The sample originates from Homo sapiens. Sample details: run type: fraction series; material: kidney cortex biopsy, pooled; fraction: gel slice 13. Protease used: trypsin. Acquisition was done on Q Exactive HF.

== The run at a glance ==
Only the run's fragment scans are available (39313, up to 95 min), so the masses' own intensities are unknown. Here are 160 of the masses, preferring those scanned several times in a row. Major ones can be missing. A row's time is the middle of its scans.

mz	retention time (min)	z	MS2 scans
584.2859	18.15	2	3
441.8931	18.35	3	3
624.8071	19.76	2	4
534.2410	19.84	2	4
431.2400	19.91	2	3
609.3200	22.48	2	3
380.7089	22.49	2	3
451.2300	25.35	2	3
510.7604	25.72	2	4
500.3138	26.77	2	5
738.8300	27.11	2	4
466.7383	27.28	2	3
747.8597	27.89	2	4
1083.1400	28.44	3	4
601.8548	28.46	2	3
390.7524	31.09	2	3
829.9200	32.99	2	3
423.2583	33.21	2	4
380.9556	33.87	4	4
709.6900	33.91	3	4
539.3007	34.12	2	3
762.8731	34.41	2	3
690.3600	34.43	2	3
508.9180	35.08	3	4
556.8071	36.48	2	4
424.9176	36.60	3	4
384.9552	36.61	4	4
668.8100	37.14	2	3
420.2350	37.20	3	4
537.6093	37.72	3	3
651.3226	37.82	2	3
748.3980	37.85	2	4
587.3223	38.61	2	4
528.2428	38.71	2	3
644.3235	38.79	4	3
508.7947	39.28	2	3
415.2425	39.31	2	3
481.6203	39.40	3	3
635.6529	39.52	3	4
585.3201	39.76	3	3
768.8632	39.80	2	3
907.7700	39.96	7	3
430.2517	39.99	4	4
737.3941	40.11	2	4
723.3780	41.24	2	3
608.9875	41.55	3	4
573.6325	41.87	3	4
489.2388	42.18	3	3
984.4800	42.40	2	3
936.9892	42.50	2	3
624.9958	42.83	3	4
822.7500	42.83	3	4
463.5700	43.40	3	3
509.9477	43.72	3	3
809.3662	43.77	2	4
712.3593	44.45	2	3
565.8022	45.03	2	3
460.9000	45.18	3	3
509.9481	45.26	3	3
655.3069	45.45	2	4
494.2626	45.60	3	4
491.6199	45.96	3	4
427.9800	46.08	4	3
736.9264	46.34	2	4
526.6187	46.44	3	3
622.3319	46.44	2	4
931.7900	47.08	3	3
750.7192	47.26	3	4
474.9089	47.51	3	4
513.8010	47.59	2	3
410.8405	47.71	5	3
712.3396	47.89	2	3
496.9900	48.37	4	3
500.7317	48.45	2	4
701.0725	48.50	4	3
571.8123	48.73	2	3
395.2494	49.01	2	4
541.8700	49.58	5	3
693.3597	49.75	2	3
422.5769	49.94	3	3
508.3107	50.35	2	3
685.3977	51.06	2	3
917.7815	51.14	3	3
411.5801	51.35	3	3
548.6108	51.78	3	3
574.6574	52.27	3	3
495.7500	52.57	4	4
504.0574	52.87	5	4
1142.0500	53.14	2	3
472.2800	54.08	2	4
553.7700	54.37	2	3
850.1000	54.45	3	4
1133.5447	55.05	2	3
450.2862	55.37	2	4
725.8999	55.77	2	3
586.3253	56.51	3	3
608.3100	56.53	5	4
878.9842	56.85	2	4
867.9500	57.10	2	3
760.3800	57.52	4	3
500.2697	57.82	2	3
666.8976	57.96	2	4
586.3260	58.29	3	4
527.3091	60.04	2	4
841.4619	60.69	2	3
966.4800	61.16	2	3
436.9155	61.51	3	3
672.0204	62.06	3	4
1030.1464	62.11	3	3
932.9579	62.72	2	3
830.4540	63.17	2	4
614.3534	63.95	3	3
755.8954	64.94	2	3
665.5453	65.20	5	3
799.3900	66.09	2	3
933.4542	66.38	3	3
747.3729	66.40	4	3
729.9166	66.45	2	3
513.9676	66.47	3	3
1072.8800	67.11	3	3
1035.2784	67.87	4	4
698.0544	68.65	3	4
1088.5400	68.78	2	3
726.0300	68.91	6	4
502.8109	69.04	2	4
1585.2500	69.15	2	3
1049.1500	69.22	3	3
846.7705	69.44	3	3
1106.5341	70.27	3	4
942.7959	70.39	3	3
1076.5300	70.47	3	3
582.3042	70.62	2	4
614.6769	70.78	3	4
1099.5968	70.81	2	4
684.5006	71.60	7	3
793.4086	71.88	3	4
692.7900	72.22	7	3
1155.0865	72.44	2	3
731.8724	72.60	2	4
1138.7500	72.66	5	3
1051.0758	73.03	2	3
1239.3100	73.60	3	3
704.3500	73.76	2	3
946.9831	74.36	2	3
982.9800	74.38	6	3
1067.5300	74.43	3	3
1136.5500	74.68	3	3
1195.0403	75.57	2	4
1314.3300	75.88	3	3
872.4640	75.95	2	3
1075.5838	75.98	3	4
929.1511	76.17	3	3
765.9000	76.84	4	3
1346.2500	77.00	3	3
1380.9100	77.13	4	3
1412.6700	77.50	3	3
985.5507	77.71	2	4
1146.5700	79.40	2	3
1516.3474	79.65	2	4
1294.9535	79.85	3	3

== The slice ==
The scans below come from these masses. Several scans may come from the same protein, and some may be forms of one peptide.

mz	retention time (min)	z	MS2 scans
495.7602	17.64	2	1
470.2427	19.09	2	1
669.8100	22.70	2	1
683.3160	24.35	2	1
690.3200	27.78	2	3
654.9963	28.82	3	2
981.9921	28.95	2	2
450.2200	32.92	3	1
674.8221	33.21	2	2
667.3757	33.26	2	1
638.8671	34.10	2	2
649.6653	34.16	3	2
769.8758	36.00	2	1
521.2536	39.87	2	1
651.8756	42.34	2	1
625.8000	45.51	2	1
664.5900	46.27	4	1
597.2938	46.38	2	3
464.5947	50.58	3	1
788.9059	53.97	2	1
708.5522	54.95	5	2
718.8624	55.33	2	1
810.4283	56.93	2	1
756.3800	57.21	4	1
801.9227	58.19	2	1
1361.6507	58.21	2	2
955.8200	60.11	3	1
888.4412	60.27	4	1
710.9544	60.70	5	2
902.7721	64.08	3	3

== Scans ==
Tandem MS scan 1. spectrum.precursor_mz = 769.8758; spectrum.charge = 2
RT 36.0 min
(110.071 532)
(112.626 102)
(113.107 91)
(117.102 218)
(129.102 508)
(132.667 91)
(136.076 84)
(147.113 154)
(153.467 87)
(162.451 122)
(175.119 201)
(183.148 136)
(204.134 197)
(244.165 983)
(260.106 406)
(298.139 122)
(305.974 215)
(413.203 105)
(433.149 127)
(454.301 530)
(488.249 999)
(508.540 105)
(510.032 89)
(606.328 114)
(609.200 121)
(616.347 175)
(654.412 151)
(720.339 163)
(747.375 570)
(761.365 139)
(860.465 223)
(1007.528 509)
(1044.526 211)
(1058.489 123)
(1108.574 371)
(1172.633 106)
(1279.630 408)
Peptide call: VC[+57.0215]GNTFLMKPSER (high)
Source protein: Methylmalonate-semialdehyde/malonate-semialdehyde dehydrogenase [acylating], mitochondrial (ALDH6A1, Q02252)
Explained peaks: 175.119 y1; 260.106 b2; 433.149 int(C[+57.0215]GNT); 488.249 y4; 616.347 y5; 720.339 y12++; 747.375 y6; 761.365 precursor-NH3++; 860.465 y7; 1007.528 y8; 1108.574 y9; 1279.630 y11

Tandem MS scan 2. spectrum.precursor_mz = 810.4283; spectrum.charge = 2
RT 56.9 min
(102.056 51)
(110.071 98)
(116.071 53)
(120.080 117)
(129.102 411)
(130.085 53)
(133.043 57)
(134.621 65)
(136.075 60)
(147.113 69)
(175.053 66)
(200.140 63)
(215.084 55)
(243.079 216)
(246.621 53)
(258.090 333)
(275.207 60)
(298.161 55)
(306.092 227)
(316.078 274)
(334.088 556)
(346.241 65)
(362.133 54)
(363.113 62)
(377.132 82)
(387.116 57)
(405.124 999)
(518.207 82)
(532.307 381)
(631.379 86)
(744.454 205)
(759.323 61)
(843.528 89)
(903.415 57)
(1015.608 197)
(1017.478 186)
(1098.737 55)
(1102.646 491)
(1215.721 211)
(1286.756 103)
Peptide call: [+26.0157]-C[+57.0215]M[+15.9949]ALSTAVLVGEAKK (fairly high)
Source protein: Methylmalonate-semialdehyde/malonate-semialdehyde dehydrogenase [acylating], mitochondrial (ALDH6A1, Q02252)
Explained peaks: 102.056 imm. E; 129.102 y1-H2O; 130.085 y1-NH3; 133.043 imm. C(cam); 147.113 y1; 200.140 int(AK); 275.207 y2; 306.092 a2; 316.078 b2-H2O; 334.088 b2; 346.241 y3; 377.132 a3; 387.116 b3-H2O; 405.124 b3; 518.207 b4; 532.307 y5; 631.379 y6; 744.454 y7; 759.323 b7-H2O; 843.528 y8; 1015.608 y10; 1102.646 y11; 1215.721 y12; 1286.756 y13

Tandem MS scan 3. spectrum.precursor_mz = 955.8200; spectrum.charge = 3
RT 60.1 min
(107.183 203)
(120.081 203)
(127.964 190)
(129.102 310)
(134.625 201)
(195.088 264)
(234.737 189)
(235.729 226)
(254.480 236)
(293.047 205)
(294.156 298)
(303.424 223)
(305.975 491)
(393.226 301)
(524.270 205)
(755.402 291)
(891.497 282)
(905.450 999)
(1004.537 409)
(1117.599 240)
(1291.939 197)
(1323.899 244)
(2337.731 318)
Peptide call: HGVVMPDANKENTLNQLVGAAFGAAGQR (fairly high)
Source protein: Methylmalonate-semialdehyde/malonate-semialdehyde dehydrogenase [acylating], mitochondrial (ALDH6A1, Q02252)
Explained peaks: 120.081 imm. F; 195.088 b2; 294.156 b3; 393.226 b4; 524.270 b5; 905.450 y10; 1004.537 y11; 1117.599 y12

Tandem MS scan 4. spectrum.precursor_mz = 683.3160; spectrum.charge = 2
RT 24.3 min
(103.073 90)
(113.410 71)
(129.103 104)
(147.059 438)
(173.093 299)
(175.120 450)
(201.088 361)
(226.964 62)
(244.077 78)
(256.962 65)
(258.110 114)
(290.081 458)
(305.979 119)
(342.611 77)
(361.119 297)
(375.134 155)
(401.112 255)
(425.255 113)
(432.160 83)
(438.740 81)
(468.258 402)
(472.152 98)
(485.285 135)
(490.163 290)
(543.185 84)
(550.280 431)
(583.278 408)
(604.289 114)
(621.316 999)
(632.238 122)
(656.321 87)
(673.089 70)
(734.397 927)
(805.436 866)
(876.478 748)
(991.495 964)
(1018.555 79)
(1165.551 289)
Peptide call: unknown

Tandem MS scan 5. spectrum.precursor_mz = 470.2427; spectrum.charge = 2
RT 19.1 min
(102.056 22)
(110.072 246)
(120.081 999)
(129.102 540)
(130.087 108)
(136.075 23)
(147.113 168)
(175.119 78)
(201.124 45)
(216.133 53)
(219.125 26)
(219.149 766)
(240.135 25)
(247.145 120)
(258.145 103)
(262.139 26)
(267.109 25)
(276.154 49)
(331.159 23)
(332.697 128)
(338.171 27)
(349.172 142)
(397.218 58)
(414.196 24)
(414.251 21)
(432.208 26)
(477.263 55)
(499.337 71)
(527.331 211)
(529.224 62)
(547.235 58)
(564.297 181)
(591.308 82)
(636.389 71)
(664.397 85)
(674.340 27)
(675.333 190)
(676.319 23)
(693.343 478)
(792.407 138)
Peptide call: FVESKSDK (high)
Source protein: Methylmalonate-semialdehyde/malonate-semialdehyde dehydrogenase [acylating], mitochondrial (ALDH6A1, Q02252)
Explained peaks: 102.056 imm. E; 120.081 imm. F; 129.102 y1-H2O; 130.087 y1-NH3; 147.113 y1; 216.133 int(SK); 219.149 a2; 247.145 b2; 262.139 y2; 331.159 y3-H2O; 338.171 y6-H2O++; 349.172 y3; 432.208 int(ESKS); 477.263 y4; 564.297 y5; 591.308 b5; 675.333 y6-H2O; 676.319 y6-NH3; 693.343 y6; 792.407 y7

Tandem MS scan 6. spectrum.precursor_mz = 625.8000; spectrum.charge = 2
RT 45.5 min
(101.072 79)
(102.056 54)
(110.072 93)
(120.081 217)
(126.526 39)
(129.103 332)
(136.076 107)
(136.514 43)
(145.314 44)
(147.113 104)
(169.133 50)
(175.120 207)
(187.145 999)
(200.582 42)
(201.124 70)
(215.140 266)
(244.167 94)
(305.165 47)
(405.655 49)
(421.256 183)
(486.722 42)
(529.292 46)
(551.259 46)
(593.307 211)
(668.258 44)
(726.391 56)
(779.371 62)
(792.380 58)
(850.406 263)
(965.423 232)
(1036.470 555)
Peptide call: TLADAE[+57.0215]GDVFR (medium)
Source protein: Methylmalonate-semialdehyde/malonate-semialdehyde dehydrogenase [acylating], mitochondrial (ALDH6A1, Q02252), if the peptide is right
Explained peaks: 120.081 imm. F; 175.120 y1; 187.145 a2; 215.140 b2; 305.165 y2-NH3; 421.256 y3; 593.307 y5; 779.371 y6; 850.406 y7; 1036.470 y9

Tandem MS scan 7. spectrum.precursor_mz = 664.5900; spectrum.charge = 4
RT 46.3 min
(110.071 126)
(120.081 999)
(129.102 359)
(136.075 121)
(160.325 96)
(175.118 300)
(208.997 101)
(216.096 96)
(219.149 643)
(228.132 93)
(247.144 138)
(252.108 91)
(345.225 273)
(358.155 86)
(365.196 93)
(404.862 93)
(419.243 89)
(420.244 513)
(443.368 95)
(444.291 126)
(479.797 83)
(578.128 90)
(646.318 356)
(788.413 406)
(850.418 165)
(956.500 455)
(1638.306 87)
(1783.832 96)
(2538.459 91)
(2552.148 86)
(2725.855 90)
Peptide call: FVESKSDKWIDIHNPATNEVIGR (fairly high)
Source protein: Methylmalonate-semialdehyde/malonate-semialdehyde dehydrogenase [acylating], mitochondrial (ALDH6A1, Q02252)
Explained peaks: 110.071 imm. H; 120.081 imm. F; 175.118 y1; 216.096 int(TN); 219.149 a2; 247.144 b2; 252.108 int(HN); 345.225 y3; 444.291 y4; 788.413 y7; 850.418 b14++; 956.500 y9

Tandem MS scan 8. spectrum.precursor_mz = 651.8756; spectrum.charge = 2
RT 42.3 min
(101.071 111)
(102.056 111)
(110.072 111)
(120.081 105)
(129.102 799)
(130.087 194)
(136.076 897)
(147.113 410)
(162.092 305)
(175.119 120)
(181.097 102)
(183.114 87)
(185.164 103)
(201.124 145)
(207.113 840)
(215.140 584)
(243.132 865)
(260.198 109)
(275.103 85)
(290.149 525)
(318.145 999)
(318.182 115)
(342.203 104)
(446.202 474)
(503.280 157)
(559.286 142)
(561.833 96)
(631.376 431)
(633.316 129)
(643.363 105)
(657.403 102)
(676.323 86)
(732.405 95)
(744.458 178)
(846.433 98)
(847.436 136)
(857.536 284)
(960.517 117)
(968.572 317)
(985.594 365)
Peptide call: [+26.0157]-YQQLIKENLK (fairly high)
Source protein: Methylmalonate-semialdehyde/malonate-semialdehyde dehydrogenase [acylating], mitochondrial (ALDH6A1, Q02252)
Explained peaks: 101.071 imm. Q; 102.056 imm. E; 129.102 y1-H2O; 130.087 y1-NH3; 136.076 imm. Y; 147.113 y1; 162.092 a1; 260.198 y2; 290.149 a2; 318.145 b2; 446.202 b3; 503.280 y4; 559.286 b4; 631.376 y5; 643.363 precursor-NH3++; 744.458 y6; 857.536 y7; 968.572 y8-NH3; 985.594 y8

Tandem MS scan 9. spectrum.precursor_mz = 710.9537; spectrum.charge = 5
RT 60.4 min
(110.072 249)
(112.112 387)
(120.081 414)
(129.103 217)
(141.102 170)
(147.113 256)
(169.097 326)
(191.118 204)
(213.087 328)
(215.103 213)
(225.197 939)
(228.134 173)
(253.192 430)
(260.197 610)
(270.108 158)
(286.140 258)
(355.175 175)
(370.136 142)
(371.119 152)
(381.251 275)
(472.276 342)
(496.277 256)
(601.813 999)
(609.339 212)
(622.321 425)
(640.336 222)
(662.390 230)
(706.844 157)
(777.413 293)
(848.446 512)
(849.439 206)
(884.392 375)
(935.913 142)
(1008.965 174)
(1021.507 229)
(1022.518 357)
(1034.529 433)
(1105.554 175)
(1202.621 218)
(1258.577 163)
Peptide call: [+26.0157]-LLQDSGAPDGTLNIIHGQHEAVNFIC[+57.0215]DHPDIK (low)
Source protein: Methylmalonate-semialdehyde/malonate-semialdehyde dehydrogenase [acylating], mitochondrial (ALDH6A1, Q02252), if the peptide is right
Explained peaks: 110.072 imm. H; 112.112 a1; 120.081 imm. F; 129.103 y1-H2O; 141.102 int(AP-CO); 147.113 y1; 169.097 int(AP); 213.087 int(PD); 225.197 a2; 228.134 int(LN); 253.192 b2; 260.197 y2; 270.108 int(PDG); 381.251 b3; 472.276 y4; 496.277 b4; 609.339 y5; 622.321 b6-H2O; 640.336 b6; 884.392 y7; 1008.965 y17++; 1258.577 y10

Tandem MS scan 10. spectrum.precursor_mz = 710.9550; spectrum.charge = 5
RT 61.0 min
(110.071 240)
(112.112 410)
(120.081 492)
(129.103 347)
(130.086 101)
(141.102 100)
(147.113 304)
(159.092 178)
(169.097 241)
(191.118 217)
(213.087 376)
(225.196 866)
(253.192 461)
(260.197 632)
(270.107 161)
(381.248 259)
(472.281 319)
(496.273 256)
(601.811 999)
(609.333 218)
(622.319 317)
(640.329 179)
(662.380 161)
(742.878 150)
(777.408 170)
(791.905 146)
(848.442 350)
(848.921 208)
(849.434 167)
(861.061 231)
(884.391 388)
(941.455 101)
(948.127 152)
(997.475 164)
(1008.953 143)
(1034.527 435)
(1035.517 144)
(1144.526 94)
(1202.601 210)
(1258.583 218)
Peptide call: [+26.0157]-LLQDSGAPDGTLNIIHGQHEAVNFIC[+57.0215]DHPDIK (low)
Source protein: Methylmalonate-semialdehyde/malonate-semialdehyde dehydrogenase [acylating], mitochondrial (ALDH6A1, Q02252), if the peptide is right
Explained peaks: 110.071 imm. H; 112.112 a1; 120.081 imm. F; 129.103 y1-H2O; 130.086 y1-NH3; 141.102 int(AP-CO); 147.113 y1; 169.097 int(AP); 213.087 int(PD); 225.196 a2; 253.192 b2; 260.197 y2; 270.107 int(PDG); 381.248 b3; 472.281 y4; 496.273 b4; 609.333 y5; 622.319 b6-H2O; 640.329 b6; 884.391 y7; 997.475 y8; 1008.953 y17++; 1144.526 y9; 1258.583 y10

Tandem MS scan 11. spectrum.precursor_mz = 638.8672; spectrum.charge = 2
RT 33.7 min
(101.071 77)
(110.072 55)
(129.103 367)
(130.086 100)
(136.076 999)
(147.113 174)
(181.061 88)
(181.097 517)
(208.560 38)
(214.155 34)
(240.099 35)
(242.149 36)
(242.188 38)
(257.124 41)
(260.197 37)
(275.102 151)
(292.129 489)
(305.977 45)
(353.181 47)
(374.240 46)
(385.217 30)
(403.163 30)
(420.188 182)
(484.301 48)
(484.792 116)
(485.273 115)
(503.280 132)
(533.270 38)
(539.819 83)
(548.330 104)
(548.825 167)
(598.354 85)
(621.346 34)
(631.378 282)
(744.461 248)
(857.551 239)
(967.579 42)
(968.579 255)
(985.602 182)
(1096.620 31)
Against scan 8, this peptide measures about 26.02 Da lighter. Recurring here: that scan's y1, y2, y4, y5, y6, y7 and y8. Shifted by that mass: that scan's b2 to 292.129, b3 to 420.188, b4 to 533.270.
Peptide call: YQQLIKENLK (high)
Source protein: Methylmalonate-semialdehyde/malonate-semialdehyde dehydrogenase [acylating], mitochondrial (ALDH6A1, Q02252)
Explained peaks: 101.071 imm. Q; 129.103 y1-H2O; 130.086 y1-NH3; 136.076 imm. Y; 147.113 y1; 214.155 int(QL-CO); 242.149 int(QL); 242.188 y2-H2O; 257.124 int(QQ); 260.197 y2; 275.102 b2-NH3; 292.129 b2; 374.240 y3; 403.163 b3-NH3; 420.188 b3; 484.301 y8-H2O++; 484.792 y8-NH3++; 485.273 y4-H2O; 503.280 y4; 533.270 b4; 548.330 y9-H2O++; 548.825 y9-NH3++; 631.378 y5; 744.461 y6; 857.551 y7; 968.579 y8-NH3; 985.602 y8

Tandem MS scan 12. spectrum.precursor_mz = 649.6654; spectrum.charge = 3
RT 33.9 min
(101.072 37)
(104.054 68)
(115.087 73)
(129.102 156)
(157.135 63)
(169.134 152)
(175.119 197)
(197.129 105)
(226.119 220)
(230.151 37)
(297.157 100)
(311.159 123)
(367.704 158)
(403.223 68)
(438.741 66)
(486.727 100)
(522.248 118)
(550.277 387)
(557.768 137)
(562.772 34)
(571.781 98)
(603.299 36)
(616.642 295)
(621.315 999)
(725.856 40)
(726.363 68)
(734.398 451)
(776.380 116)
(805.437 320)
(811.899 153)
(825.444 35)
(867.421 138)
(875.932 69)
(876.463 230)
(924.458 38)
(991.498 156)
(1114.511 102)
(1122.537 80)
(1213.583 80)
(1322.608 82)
Peptide call: VPQATKAEMDAAIASC[+57.0215]KR (high)
Source protein: Methylmalonate-semialdehyde/malonate-semialdehyde dehydrogenase [acylating], mitochondrial (ALDH6A1, Q02252)
Explained peaks: 101.072 imm. Q; 104.054 imm. M; 169.134 a2; 175.119 y1; 197.129 b2; 226.119 int(PQ); 230.151 int(TK); 297.157 int(PQA); 311.159 y5++; 367.704 y6++; 403.223 y7++; 438.741 y8++; 550.277 y4; 562.772 b11-H2O++; 571.781 b11++; 603.299 y5-H2O; 616.642 y17+++; 621.315 y5; 725.856 y13++; 726.363 y13++ iso1; 734.398 y6; 776.380 y14++; 805.437 y7; 811.899 y15++; 825.444 b8; 867.421 y16-NH3++; 875.932 y16++; 876.463 y8; 924.458 y17++; 991.498 y9; 1122.537 y10; 1213.583 b12; 1322.608 y12

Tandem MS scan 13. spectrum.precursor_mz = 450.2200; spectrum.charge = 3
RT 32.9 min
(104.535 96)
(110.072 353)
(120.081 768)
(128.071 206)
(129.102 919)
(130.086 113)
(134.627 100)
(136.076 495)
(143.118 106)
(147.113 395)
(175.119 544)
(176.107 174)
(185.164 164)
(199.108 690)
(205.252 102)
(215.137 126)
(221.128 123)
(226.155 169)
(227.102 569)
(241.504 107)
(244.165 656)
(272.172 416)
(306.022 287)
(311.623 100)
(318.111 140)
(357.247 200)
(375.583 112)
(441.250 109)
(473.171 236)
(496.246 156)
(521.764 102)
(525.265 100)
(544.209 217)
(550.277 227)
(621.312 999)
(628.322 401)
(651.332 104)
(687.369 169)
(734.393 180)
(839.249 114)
Compared with scan 12, the neutral mass is about 598.34 Da lighter. The peaks in common include scan 12's y1, y4, y5 and y6. Moved by the same mass: scan 12's b8 to 227.102 (b2 here).
Peptide call: [+26.0157]-AEMDAAIASC[+57.0215]KR (fairly high)
Source protein: Methylmalonate-semialdehyde/malonate-semialdehyde dehydrogenase [acylating], mitochondrial (ALDH6A1, Q02252)
Explained peaks: 175.119 y1; 199.108 a2; 227.102 b2; 318.111 int(MDA); 473.171 b4; 496.246 y9++; 544.209 b5; 550.277 y4; 621.312 y5; 734.393 y6

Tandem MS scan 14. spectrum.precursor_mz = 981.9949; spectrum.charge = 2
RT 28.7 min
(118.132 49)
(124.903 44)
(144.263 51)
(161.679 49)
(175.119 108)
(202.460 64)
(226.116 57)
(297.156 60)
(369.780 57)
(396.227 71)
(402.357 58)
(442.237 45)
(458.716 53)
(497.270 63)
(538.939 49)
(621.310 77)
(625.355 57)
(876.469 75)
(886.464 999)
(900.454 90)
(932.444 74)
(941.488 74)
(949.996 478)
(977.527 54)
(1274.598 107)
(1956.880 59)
Relative to scan 12, the neutral mass is about 16.00 Da heavier. Recurring here: scan 12's y1, y5 and y8. Shifted by that mass, divided by the ion's charge: that scan's y17++ to 932.444.
Peptide call: VPQATKAEM[+15.9949]DAAIASC[+57.0215]KR (fairly high)
Source protein: Methylmalonate-semialdehyde/malonate-semialdehyde dehydrogenase [acylating], mitochondrial (ALDH6A1, Q02252)
Explained peaks: 175.119 y1; 396.227 b4; 497.270 b5; 621.310 y5; 625.355 b6; 876.469 y8; 900.454 y17-CH4SO++; 932.444 y17++

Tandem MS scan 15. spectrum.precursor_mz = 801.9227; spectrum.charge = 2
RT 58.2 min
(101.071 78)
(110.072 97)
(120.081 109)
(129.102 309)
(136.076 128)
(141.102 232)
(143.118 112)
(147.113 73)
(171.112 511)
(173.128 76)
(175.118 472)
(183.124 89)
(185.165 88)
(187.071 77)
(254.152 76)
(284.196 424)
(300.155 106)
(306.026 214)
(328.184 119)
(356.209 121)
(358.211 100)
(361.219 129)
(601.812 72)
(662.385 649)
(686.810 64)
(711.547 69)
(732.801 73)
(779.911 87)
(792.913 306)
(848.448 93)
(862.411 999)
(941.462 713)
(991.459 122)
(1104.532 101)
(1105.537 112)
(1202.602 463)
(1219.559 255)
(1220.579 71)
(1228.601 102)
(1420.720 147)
Peptide call: [+26.0157]-RAFPAWADTSVLSR (low); AVLVDLEPGTMDSVR at M+1 (very low)
The fragments do not clearly separate these candidates.
Source protein: Methylmalonate-semialdehyde/malonate-semialdehyde dehydrogenase [acylating], mitochondrial (ALDH6A1, Q02252), if the peptide is right
Explained peaks (best match): 120.081 imm. F; 175.118 y1; 183.124 b1; 187.071 int(AD); 358.211 y3-NH3; 601.812 y11++; 662.385 y6; 792.913 precursor-H2O++; 848.448 y8; 941.462 b8; 1202.602 y11; 1228.601 b11; 1420.720 y13

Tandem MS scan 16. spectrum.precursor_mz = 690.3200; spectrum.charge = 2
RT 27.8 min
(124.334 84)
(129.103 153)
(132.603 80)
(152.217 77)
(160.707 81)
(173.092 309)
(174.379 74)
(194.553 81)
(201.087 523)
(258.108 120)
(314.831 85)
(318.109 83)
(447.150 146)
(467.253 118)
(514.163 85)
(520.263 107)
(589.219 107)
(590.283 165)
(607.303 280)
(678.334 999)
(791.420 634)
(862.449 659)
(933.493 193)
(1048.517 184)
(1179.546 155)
Peptide call: AEMDAAIASC[+57.0215]K[+57.0215]R (medium)
Source protein: Methylmalonate-semialdehyde/malonate-semialdehyde dehydrogenase [acylating], mitochondrial (ALDH6A1, Q02252), if the peptide is right
Explained peaks: 173.092 a2; 201.087 b2; 258.108 int(DAA); 318.109 int(MDA); 447.150 b4; 467.253 y8++; 520.263 y3; 589.219 b6; 590.283 y10++; 607.303 y4; 678.334 y5; 791.420 y6; 862.449 y7; 933.493 y8; 1048.517 y9; 1179.546 y10

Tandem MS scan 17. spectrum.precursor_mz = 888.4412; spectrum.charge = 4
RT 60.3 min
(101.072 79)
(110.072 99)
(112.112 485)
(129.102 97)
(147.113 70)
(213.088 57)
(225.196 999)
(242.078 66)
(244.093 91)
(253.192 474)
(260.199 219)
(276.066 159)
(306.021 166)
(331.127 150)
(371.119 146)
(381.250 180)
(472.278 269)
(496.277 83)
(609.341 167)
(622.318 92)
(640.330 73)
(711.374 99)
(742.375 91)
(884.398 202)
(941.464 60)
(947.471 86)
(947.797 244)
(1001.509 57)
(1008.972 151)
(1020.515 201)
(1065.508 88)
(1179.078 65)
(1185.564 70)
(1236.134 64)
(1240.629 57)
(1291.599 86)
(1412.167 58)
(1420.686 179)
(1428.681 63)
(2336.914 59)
Peptide call: [+26.0157]-LLQDSGAPDGTLNIIHGQHEAVNFIC[+57.0215]DHPDIK (low)
Source protein: Methylmalonate-semialdehyde/malonate-semialdehyde dehydrogenase [acylating], mitochondrial (ALDH6A1, Q02252), if the peptide is right
Explained peaks: 101.072 imm. Q; 110.072 imm. H; 112.112 a1; 129.102 y1-H2O; 147.113 y1; 213.088 int(PD); 225.196 a2; 244.093 int(QD); 253.192 b2; 260.199 y2; 276.066 int(C[+57.0215]D); 331.127 int(QDS); 381.250 b3; 472.278 y4; 496.277 b4; 609.341 y5; 622.318 b6-H2O; 640.330 b6; 711.374 b7; 884.398 y7; 947.471 y25+++; 947.797 y25+++ iso1; 1008.972 y17++; 1065.508 y18++; 1179.078 y20++; 1291.599 b13-NH3; 1412.167 y25-NH3++; 1420.686 y25++; 1428.681 y12

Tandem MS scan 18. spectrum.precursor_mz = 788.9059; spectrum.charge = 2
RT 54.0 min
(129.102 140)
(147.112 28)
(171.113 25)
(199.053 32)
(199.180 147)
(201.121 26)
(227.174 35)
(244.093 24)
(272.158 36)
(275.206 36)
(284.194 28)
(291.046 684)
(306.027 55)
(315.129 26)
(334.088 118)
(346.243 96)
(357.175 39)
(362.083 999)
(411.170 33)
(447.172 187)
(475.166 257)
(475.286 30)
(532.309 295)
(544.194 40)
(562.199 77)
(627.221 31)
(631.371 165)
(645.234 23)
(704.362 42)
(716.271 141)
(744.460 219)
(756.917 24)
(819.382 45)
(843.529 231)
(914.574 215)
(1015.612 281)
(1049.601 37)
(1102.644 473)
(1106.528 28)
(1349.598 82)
Against scan 2, this peptide measures about 43.04 Da lighter. Recurring here: scan 2's y2, y3, y5, y6, y7, y8, y10 and y11. Moved by the same mass: scan 2's b2 to 291.046, b3 to 362.083, b4 to 475.166.
Peptide call: C[+39.9949]M[+15.9949]ALSTAVLVGEAKK (fairly high)
Source protein: Methylmalonate-semialdehyde/malonate-semialdehyde dehydrogenase [acylating], mitochondrial (ALDH6A1, Q02252)
Explained peaks: 129.102 y1-H2O; 147.112 y1; 171.113 int(AV); 201.121 int(LS); 272.158 int(ALS); 275.206 y2; 284.194 int(AVL); 291.046 b2; 334.088 a3; 346.243 y3; 357.175 int(VGEA); 362.083 b3; 411.170 b4-CH4SO; 447.172 a4; 475.166 b4; 475.286 y4; 532.309 y5; 544.194 b5-H2O; 562.199 b5; 631.371 y6; 645.234 b6-H2O; 716.271 b7-H2O; 744.460 y7; 843.529 y8; 914.574 y9; 1015.612 y10; 1102.644 y11

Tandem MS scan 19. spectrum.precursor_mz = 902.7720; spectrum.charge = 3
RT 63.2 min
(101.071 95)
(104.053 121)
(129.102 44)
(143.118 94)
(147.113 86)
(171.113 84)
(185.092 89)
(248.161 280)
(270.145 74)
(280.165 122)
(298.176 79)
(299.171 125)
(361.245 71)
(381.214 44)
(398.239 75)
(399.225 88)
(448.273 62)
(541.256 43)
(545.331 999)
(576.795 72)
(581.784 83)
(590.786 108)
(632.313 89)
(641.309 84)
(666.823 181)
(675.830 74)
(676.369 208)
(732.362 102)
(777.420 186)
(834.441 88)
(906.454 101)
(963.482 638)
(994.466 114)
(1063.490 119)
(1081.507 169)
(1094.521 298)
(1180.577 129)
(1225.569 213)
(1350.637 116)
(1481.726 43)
Peptide call: GLQVVEHAC[+57.0215]SVTSLMMGETMPSITK (high)
Source protein: Methylmalonate-semialdehyde/malonate-semialdehyde dehydrogenase [acylating], mitochondrial (ALDH6A1, Q02252)
Explained peaks: 101.071 imm. Q; 104.053 imm. M; 129.102 y1-H2O; 143.118 a2; 147.113 y1; 171.113 b2; 185.092 int(PS); 248.161 y2; 280.165 int(PSI-H2O); 298.176 int(PSI); 299.171 b3; 361.245 y3; 381.214 b4-NH3; 398.239 b4; 399.225 int(PSIT); 448.273 y4; 541.256 b10++; 545.331 y5; 581.784 b11-H2O++; 590.786 b11++; 632.313 b12-H2O++; 641.309 b12++; 675.830 b13-H2O++; 676.369 y6; 732.362 b14-H2O++; 777.420 y7; 834.441 b8; 906.454 y8; 963.482 y9; 994.466 b9; 1063.490 b10-H2O; 1081.507 b10; 1094.521 y10; 1180.577 b11; 1225.569 y11; 1350.637 b13-H2O; 1481.726 b14

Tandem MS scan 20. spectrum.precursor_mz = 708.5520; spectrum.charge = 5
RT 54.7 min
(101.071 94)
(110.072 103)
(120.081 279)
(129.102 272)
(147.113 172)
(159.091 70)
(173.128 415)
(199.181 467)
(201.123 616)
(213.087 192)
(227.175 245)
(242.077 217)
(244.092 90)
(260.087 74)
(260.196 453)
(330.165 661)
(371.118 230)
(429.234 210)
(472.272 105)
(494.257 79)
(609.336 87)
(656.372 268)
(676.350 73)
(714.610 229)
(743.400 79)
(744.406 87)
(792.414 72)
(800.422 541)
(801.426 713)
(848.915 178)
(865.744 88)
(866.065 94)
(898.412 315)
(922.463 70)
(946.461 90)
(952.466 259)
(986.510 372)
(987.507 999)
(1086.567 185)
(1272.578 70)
Peptide call: unidentified

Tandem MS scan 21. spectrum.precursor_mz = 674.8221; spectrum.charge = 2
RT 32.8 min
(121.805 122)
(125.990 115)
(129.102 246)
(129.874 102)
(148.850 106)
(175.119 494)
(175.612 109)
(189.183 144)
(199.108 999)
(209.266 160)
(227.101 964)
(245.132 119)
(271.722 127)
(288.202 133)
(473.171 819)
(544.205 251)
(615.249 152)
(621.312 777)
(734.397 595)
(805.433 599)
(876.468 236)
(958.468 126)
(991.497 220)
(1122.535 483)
Same neutral mass as scan 13, in a different charge state and at about the same time. The peaks in common include that scan's b2, b4, b5, y1, y5 and y6.
Peptide call: [+26.0157]-AEMDAAIASC[+57.0215]KR (fairly high)
Source protein: Methylmalonate-semialdehyde/malonate-semialdehyde dehydrogenase [acylating], mitochondrial (ALDH6A1, Q02252)
Explained peaks: 175.119 y1; 199.108 a2; 227.101 b2; 473.171 b4; 544.205 b5; 615.249 b6; 621.312 y5; 734.397 y6; 805.433 y7; 876.468 y8; 991.497 y9; 1122.535 y10

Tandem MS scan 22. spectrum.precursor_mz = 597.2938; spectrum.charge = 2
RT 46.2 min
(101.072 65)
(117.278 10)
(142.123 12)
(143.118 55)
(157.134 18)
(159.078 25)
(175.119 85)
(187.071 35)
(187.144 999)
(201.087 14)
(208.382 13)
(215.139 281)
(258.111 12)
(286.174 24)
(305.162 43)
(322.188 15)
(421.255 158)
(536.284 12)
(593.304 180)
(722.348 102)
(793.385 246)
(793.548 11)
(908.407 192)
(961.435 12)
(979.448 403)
Peptide call: TLADAEGDVFR (high)
Source protein: Methylmalonate-semialdehyde/malonate-semialdehyde dehydrogenase [acylating], mitochondrial (ALDH6A1, Q02252)
Explained peaks: 159.078 int(AD-CO); 175.119 y1; 187.071 int(AD); 187.144 a2; 201.087 int(AE); 215.139 b2; 258.111 int(ADA); 286.174 b3; 305.162 y2-NH3; 322.188 y2; 421.255 y3; 536.284 y4; 593.304 y5; 722.348 y6; 793.385 y7; 908.407 y8; 961.435 y9-H2O; 979.448 y9

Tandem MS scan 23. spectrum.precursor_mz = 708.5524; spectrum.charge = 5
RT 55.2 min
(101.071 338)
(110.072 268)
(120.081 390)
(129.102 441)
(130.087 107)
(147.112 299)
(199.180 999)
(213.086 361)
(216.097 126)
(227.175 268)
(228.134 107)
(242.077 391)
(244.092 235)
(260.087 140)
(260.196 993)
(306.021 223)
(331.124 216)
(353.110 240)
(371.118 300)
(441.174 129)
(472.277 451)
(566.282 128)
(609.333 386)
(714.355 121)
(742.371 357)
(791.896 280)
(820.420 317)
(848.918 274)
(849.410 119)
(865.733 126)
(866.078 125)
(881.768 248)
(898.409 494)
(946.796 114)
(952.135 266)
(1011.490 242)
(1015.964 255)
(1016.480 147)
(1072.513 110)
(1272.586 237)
Peptide call: not identified

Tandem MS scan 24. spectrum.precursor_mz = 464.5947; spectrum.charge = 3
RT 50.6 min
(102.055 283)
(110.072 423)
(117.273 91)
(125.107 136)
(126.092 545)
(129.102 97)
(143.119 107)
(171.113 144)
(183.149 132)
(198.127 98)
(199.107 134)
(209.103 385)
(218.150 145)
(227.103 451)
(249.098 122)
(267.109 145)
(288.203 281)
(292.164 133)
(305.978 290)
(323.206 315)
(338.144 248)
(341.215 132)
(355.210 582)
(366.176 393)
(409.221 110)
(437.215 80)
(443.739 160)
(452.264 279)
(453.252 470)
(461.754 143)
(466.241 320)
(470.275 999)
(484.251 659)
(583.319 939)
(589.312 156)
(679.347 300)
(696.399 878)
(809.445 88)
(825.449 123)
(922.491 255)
Peptide call: [+42.0106]-KWLPELVEHAK (fairly high)
Source protein: Methylmalonate-semialdehyde/malonate-semialdehyde dehydrogenase [acylating], mitochondrial (ALDH6A1, Q02252)
Explained peaks: 102.055 imm. E; 110.072 imm. H; 129.102 y1-H2O; 143.119 a1; 171.113 b1; 199.107 int(PE-CO); 209.103 int(HA); 218.150 y2; 227.103 int(PE); 249.098 int(EH-H2O); 267.109 int(EH); 292.164 y5++; 338.144 int(EHA); 355.210 y3; 366.176 int(VEH); 437.215 int(VEHA); 452.264 b3-H2O; 453.252 b3-NH3; 461.754 y8++; 466.241 y4-H2O; 470.275 b3; 484.251 y4; 583.319 y5; 679.347 b5-NH3; 696.399 y6; 809.445 b6; 825.449 y7; 922.491 y8

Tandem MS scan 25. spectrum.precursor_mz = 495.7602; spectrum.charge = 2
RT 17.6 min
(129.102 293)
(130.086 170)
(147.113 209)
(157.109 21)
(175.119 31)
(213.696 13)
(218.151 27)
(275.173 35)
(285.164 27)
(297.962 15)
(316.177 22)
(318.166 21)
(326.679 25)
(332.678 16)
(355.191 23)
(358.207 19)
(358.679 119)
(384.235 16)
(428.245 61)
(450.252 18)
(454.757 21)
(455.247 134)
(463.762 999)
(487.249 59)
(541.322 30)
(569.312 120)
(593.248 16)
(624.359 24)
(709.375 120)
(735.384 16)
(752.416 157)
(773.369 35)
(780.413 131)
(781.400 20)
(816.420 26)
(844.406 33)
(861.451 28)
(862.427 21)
Peptide call: RVQANM[+15.9949]GAK (high)
Source protein: Methylmalonate-semialdehyde/malonate-semialdehyde dehydrogenase [acylating], mitochondrial (ALDH6A1, Q02252)
Explained peaks: 129.102 y1-H2O; 130.086 y1-NH3; 147.113 y1; 218.151 y2; 275.173 y3; 285.164 b5++; 358.207 y4-CH4SO; 358.679 b6++; 384.235 b3; 463.762 precursor-CH4SO++; 487.249 precursor-NH3++; 541.322 a5; 569.312 b5; 709.375 b7-CH4SO; 773.369 b7; 780.413 b8-CH4SO; 816.420 a8; 844.406 b8

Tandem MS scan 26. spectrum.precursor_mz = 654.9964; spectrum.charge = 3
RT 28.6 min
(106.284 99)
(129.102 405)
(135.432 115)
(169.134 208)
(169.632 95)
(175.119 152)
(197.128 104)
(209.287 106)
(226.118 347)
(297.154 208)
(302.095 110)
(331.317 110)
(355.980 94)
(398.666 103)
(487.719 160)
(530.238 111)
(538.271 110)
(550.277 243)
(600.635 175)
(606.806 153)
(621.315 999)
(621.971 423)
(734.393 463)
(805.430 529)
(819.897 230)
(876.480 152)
The same neutral mass as scan 14, in a different charge state and at about the same time. Shared peaks include scan 14's y1, y5 and y8.
Peptide call: VPQATKAEM[+15.9949]DAAIASC[+57.0215]KR (fairly high)
Source protein: Methylmalonate-semialdehyde/malonate-semialdehyde dehydrogenase [acylating], mitochondrial (ALDH6A1, Q02252)
Explained peaks: 169.134 a2; 175.119 y1; 197.128 b2; 226.118 int(PQ); 297.154 int(PQA); 550.277 y4; 621.315 y5; 621.971 y17+++; 734.393 y6; 805.430 y7; 819.897 y15++; 876.480 y8

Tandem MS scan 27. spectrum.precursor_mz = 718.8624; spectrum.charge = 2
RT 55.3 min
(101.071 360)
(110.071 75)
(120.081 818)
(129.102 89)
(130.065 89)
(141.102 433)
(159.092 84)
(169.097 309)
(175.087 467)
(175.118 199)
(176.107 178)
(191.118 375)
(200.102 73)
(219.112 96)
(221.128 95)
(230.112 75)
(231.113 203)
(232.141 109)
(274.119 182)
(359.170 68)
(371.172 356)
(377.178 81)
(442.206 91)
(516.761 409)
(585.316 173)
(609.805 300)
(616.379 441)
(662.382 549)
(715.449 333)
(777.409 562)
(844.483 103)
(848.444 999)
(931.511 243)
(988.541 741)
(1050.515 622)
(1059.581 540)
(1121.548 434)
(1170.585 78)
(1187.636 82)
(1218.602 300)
Peptide call: AFPAW[+15.9949]ADTSVLSR (fairly high)
Source protein: Methylmalonate-semialdehyde/malonate-semialdehyde dehydrogenase [acylating], mitochondrial (ALDH6A1, Q02252)
Explained peaks: 120.081 imm. F; 141.102 int(PA-CO); 159.092 imm. W; 169.097 int(PA); 175.118 y1; 191.118 a2; 219.112 b2; 274.119 int(AW[+15.9949]); 371.172 int(PAW[+15.9949]); 442.206 int(PAW[+15.9949]A); 516.761 y9-H2O++; 609.805 y11++; 662.382 y6; 777.409 y7; 848.444 y8; 1050.515 y9; 1121.548 y10; 1218.602 y11

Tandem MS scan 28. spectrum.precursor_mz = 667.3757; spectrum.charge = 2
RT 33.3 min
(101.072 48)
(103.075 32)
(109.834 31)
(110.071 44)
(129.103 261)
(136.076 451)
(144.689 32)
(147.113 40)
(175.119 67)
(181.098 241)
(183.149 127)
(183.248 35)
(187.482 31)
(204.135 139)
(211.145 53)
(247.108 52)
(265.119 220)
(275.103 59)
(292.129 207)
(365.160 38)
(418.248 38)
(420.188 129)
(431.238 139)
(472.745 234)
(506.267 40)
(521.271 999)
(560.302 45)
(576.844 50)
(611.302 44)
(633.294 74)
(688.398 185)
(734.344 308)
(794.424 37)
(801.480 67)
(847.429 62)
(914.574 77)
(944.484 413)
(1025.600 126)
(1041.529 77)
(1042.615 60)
Against scan 11, this peptide measures about 57.02 Da heavier. Shared peaks include scan 11's b2, b3 and y1. Shifted by that mass: that scan's y4 to 560.302, y5 to 688.398, y6 to 801.480, y7 to 914.574, y8 to 1042.615.
Peptide call: YQQLIKE[+57.0215]NLK (medium)
Source protein: Methylmalonate-semialdehyde/malonate-semialdehyde dehydrogenase [acylating], mitochondrial (ALDH6A1, Q02252), if the peptide is right
Explained peaks: 101.072 imm. Q; 129.103 y1-H2O; 136.076 imm. Y; 147.113 y1; 275.103 b2-NH3; 292.129 b2; 420.188 b3; 560.302 y4; 576.844 y9-H2O++; 688.398 y5; 801.480 y6; 914.574 y7; 1025.600 y8-NH3; 1042.615 y8

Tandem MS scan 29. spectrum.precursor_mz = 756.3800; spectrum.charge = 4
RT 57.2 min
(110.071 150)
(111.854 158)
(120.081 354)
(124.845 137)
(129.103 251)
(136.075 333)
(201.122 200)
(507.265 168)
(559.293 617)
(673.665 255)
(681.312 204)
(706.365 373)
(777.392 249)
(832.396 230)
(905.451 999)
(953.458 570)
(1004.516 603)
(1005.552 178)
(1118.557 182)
Peptide call: no confident match

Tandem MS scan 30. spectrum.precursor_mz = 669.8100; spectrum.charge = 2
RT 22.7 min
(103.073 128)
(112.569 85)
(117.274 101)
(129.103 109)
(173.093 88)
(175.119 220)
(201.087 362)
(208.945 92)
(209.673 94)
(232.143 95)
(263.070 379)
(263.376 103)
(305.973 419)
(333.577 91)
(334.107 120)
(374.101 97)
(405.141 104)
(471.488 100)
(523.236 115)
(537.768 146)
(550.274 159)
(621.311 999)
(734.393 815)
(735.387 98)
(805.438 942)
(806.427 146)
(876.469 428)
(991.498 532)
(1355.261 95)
Against scan 26, this peptide measures about 624.36 Da lighter. The peaks in common include scan 26's y1, y4, y5, y6, y7 and y8.
Peptide call: AEM[+15.9949]DAAIASC[+57.0215]KR (high)
Source protein: Methylmalonate-semialdehyde/malonate-semialdehyde dehydrogenase [acylating], mitochondrial (ALDH6A1, Q02252)
Explained peaks: 173.093 a2; 175.119 y1; 201.087 b2; 263.070 int(M[+15.9949]D); 334.107 int(M[+15.9949]DA); 405.141 int(M[+15.9949]DAA); 550.274 y4; 621.311 y5; 734.393 y6; 805.438 y7; 876.469 y8; 991.498 y9

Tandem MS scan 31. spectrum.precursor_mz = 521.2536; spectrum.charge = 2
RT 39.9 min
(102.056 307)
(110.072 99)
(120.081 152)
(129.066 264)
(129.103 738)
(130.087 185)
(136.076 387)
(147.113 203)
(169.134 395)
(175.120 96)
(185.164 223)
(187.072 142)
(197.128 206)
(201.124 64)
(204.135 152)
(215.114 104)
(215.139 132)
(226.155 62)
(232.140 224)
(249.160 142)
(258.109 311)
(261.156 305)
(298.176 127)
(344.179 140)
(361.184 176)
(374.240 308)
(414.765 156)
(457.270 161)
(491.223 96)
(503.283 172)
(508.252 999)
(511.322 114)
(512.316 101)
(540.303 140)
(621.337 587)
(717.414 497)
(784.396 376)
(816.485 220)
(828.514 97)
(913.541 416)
Peptide call: AGEYIFE[+57.0215]R (low)
Source protein: Methylmalonate-semialdehyde/malonate-semialdehyde dehydrogenase [acylating], mitochondrial (ALDH6A1, Q02252), if the peptide is right
Explained peaks: 102.056 imm. E; 120.081 imm. F; 129.066 b2; 136.076 imm. Y; 175.120 y1; 258.109 b3; 361.184 y2; 491.223 y3-NH3; 508.252 y3; 621.337 y4; 784.396 y5

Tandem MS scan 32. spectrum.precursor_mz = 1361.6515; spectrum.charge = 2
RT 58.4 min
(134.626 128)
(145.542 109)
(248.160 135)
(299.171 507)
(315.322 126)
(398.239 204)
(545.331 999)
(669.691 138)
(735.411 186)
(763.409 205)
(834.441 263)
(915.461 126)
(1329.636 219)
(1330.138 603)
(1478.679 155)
Peptide call: GLQVVEHAC[+57.0215]SVTSLM[+15.9949]MGETMPSITK (very low); GLQVVEHAC[+57.0215]SVTSLMM[+15.9949]GETMPSITK (very low); GLQVVEHAC[+57.0215]SVTSLMMGETM[+15.9949]PSITK (very low)
The doubt is over which residue is modified.
Source protein: Methylmalonate-semialdehyde/malonate-semialdehyde dehydrogenase [acylating], mitochondrial (ALDH6A1, Q02252)
Explained peaks (best match): 248.160 y2; 299.171 b3; 398.239 b4; 545.331 y5; 735.411 a7; 763.409 b7; 834.441 b8

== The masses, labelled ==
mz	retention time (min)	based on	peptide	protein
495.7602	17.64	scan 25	RVQANM[+15.9949]GAK	ALDH6A1
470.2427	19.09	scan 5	FVESKSDK	ALDH6A1
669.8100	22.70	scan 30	AEM[+15.9949]DAAIASC[+57.0215]KR	ALDH6A1
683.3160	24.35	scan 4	unknown	-
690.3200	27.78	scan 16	AEMDAAIASC[+57.0215]K[+57.0215]R (uncertain)	ALDH6A1, if the peptide is right
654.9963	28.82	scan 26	VPQATKAEM[+15.9949]DAAIASC[+57.0215]KR	ALDH6A1
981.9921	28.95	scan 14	VPQATKAEM[+15.9949]DAAIASC[+57.0215]KR	ALDH6A1
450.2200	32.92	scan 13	[+26.0157]-AEMDAAIASC[+57.0215]KR	ALDH6A1
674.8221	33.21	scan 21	[+26.0157]-AEMDAAIASC[+57.0215]KR	ALDH6A1
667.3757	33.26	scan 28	YQQLIKE[+57.0215]NLK (uncertain)	ALDH6A1, if the peptide is right
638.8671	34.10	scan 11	YQQLIKENLK	ALDH6A1
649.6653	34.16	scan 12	VPQATKAEMDAAIASC[+57.0215]KR	ALDH6A1
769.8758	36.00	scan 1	VC[+57.0215]GNTFLMKPSER	ALDH6A1
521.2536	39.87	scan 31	AGEYIFE[+57.0215]R (only a guess)	ALDH6A1, if the peptide is right
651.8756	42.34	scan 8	[+26.0157]-YQQLIKENLK	ALDH6A1
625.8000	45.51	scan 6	TLADAE[+57.0215]GDVFR (uncertain)	ALDH6A1, if the peptide is right
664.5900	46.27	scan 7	FVESKSDKWIDIHNPATNEVIGR	ALDH6A1
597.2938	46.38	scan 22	TLADAEGDVFR	ALDH6A1
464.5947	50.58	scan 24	[+42.0106]-KWLPELVEHAK	ALDH6A1
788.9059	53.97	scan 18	C[+39.9949]M[+15.9949]ALSTAVLVGEAKK	ALDH6A1
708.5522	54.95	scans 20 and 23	unknown	-
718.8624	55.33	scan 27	AFPAW[+15.9949]ADTSVLSR	ALDH6A1
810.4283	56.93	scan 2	[+26.0157]-C[+57.0215]M[+15.9949]ALSTAVLVGEAKK	ALDH6A1
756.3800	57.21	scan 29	unknown	-
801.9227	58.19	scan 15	[+26.0157]-RAFPAWADTSVLSR (only a guess)	ALDH6A1, if the peptide is right
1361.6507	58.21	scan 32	GLQVVEHAC[+57.0215]SVTSLM[+15.9949]MGETMPSITK (site uncertain)	ALDH6A1
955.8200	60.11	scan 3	HGVVMPDANKENTLNQLVGAAFGAAGQR	ALDH6A1
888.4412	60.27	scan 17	[+26.0157]-LLQDSGAPDGTLNIIHGQHEAVNFIC[+57.0215]DHPDIK (only a guess)	ALDH6A1, if the peptide is right
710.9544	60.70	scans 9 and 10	[+26.0157]-LLQDSGAPDGTLNIIHGQHEAVNFIC[+57.0215]DHPDIK (only a guess)	ALDH6A1, if the peptide is right
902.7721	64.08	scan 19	GLQVVEHAC[+57.0215]SVTSLMMGETMPSITK	ALDH6A1

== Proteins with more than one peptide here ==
- Scans 1, 2, 3, 5, 7, 8, 11, 12, 13, 14, 18, 19, 21, 22, 24, 25, 26, 27, 30 and 32: 13 peptides of Methylmalonate-semialdehyde/malonate-semialdehyde dehydrogenase [acylating], mitochondrial (ALDH6A1, Q02252). These scans cover residues 48-101, 108-117, 130-165, 201-213, 279-287 and 289-341 of its 535 residues. Scans 6, 9, 10, 15, 16, 17, 28 and 31 may belong here too.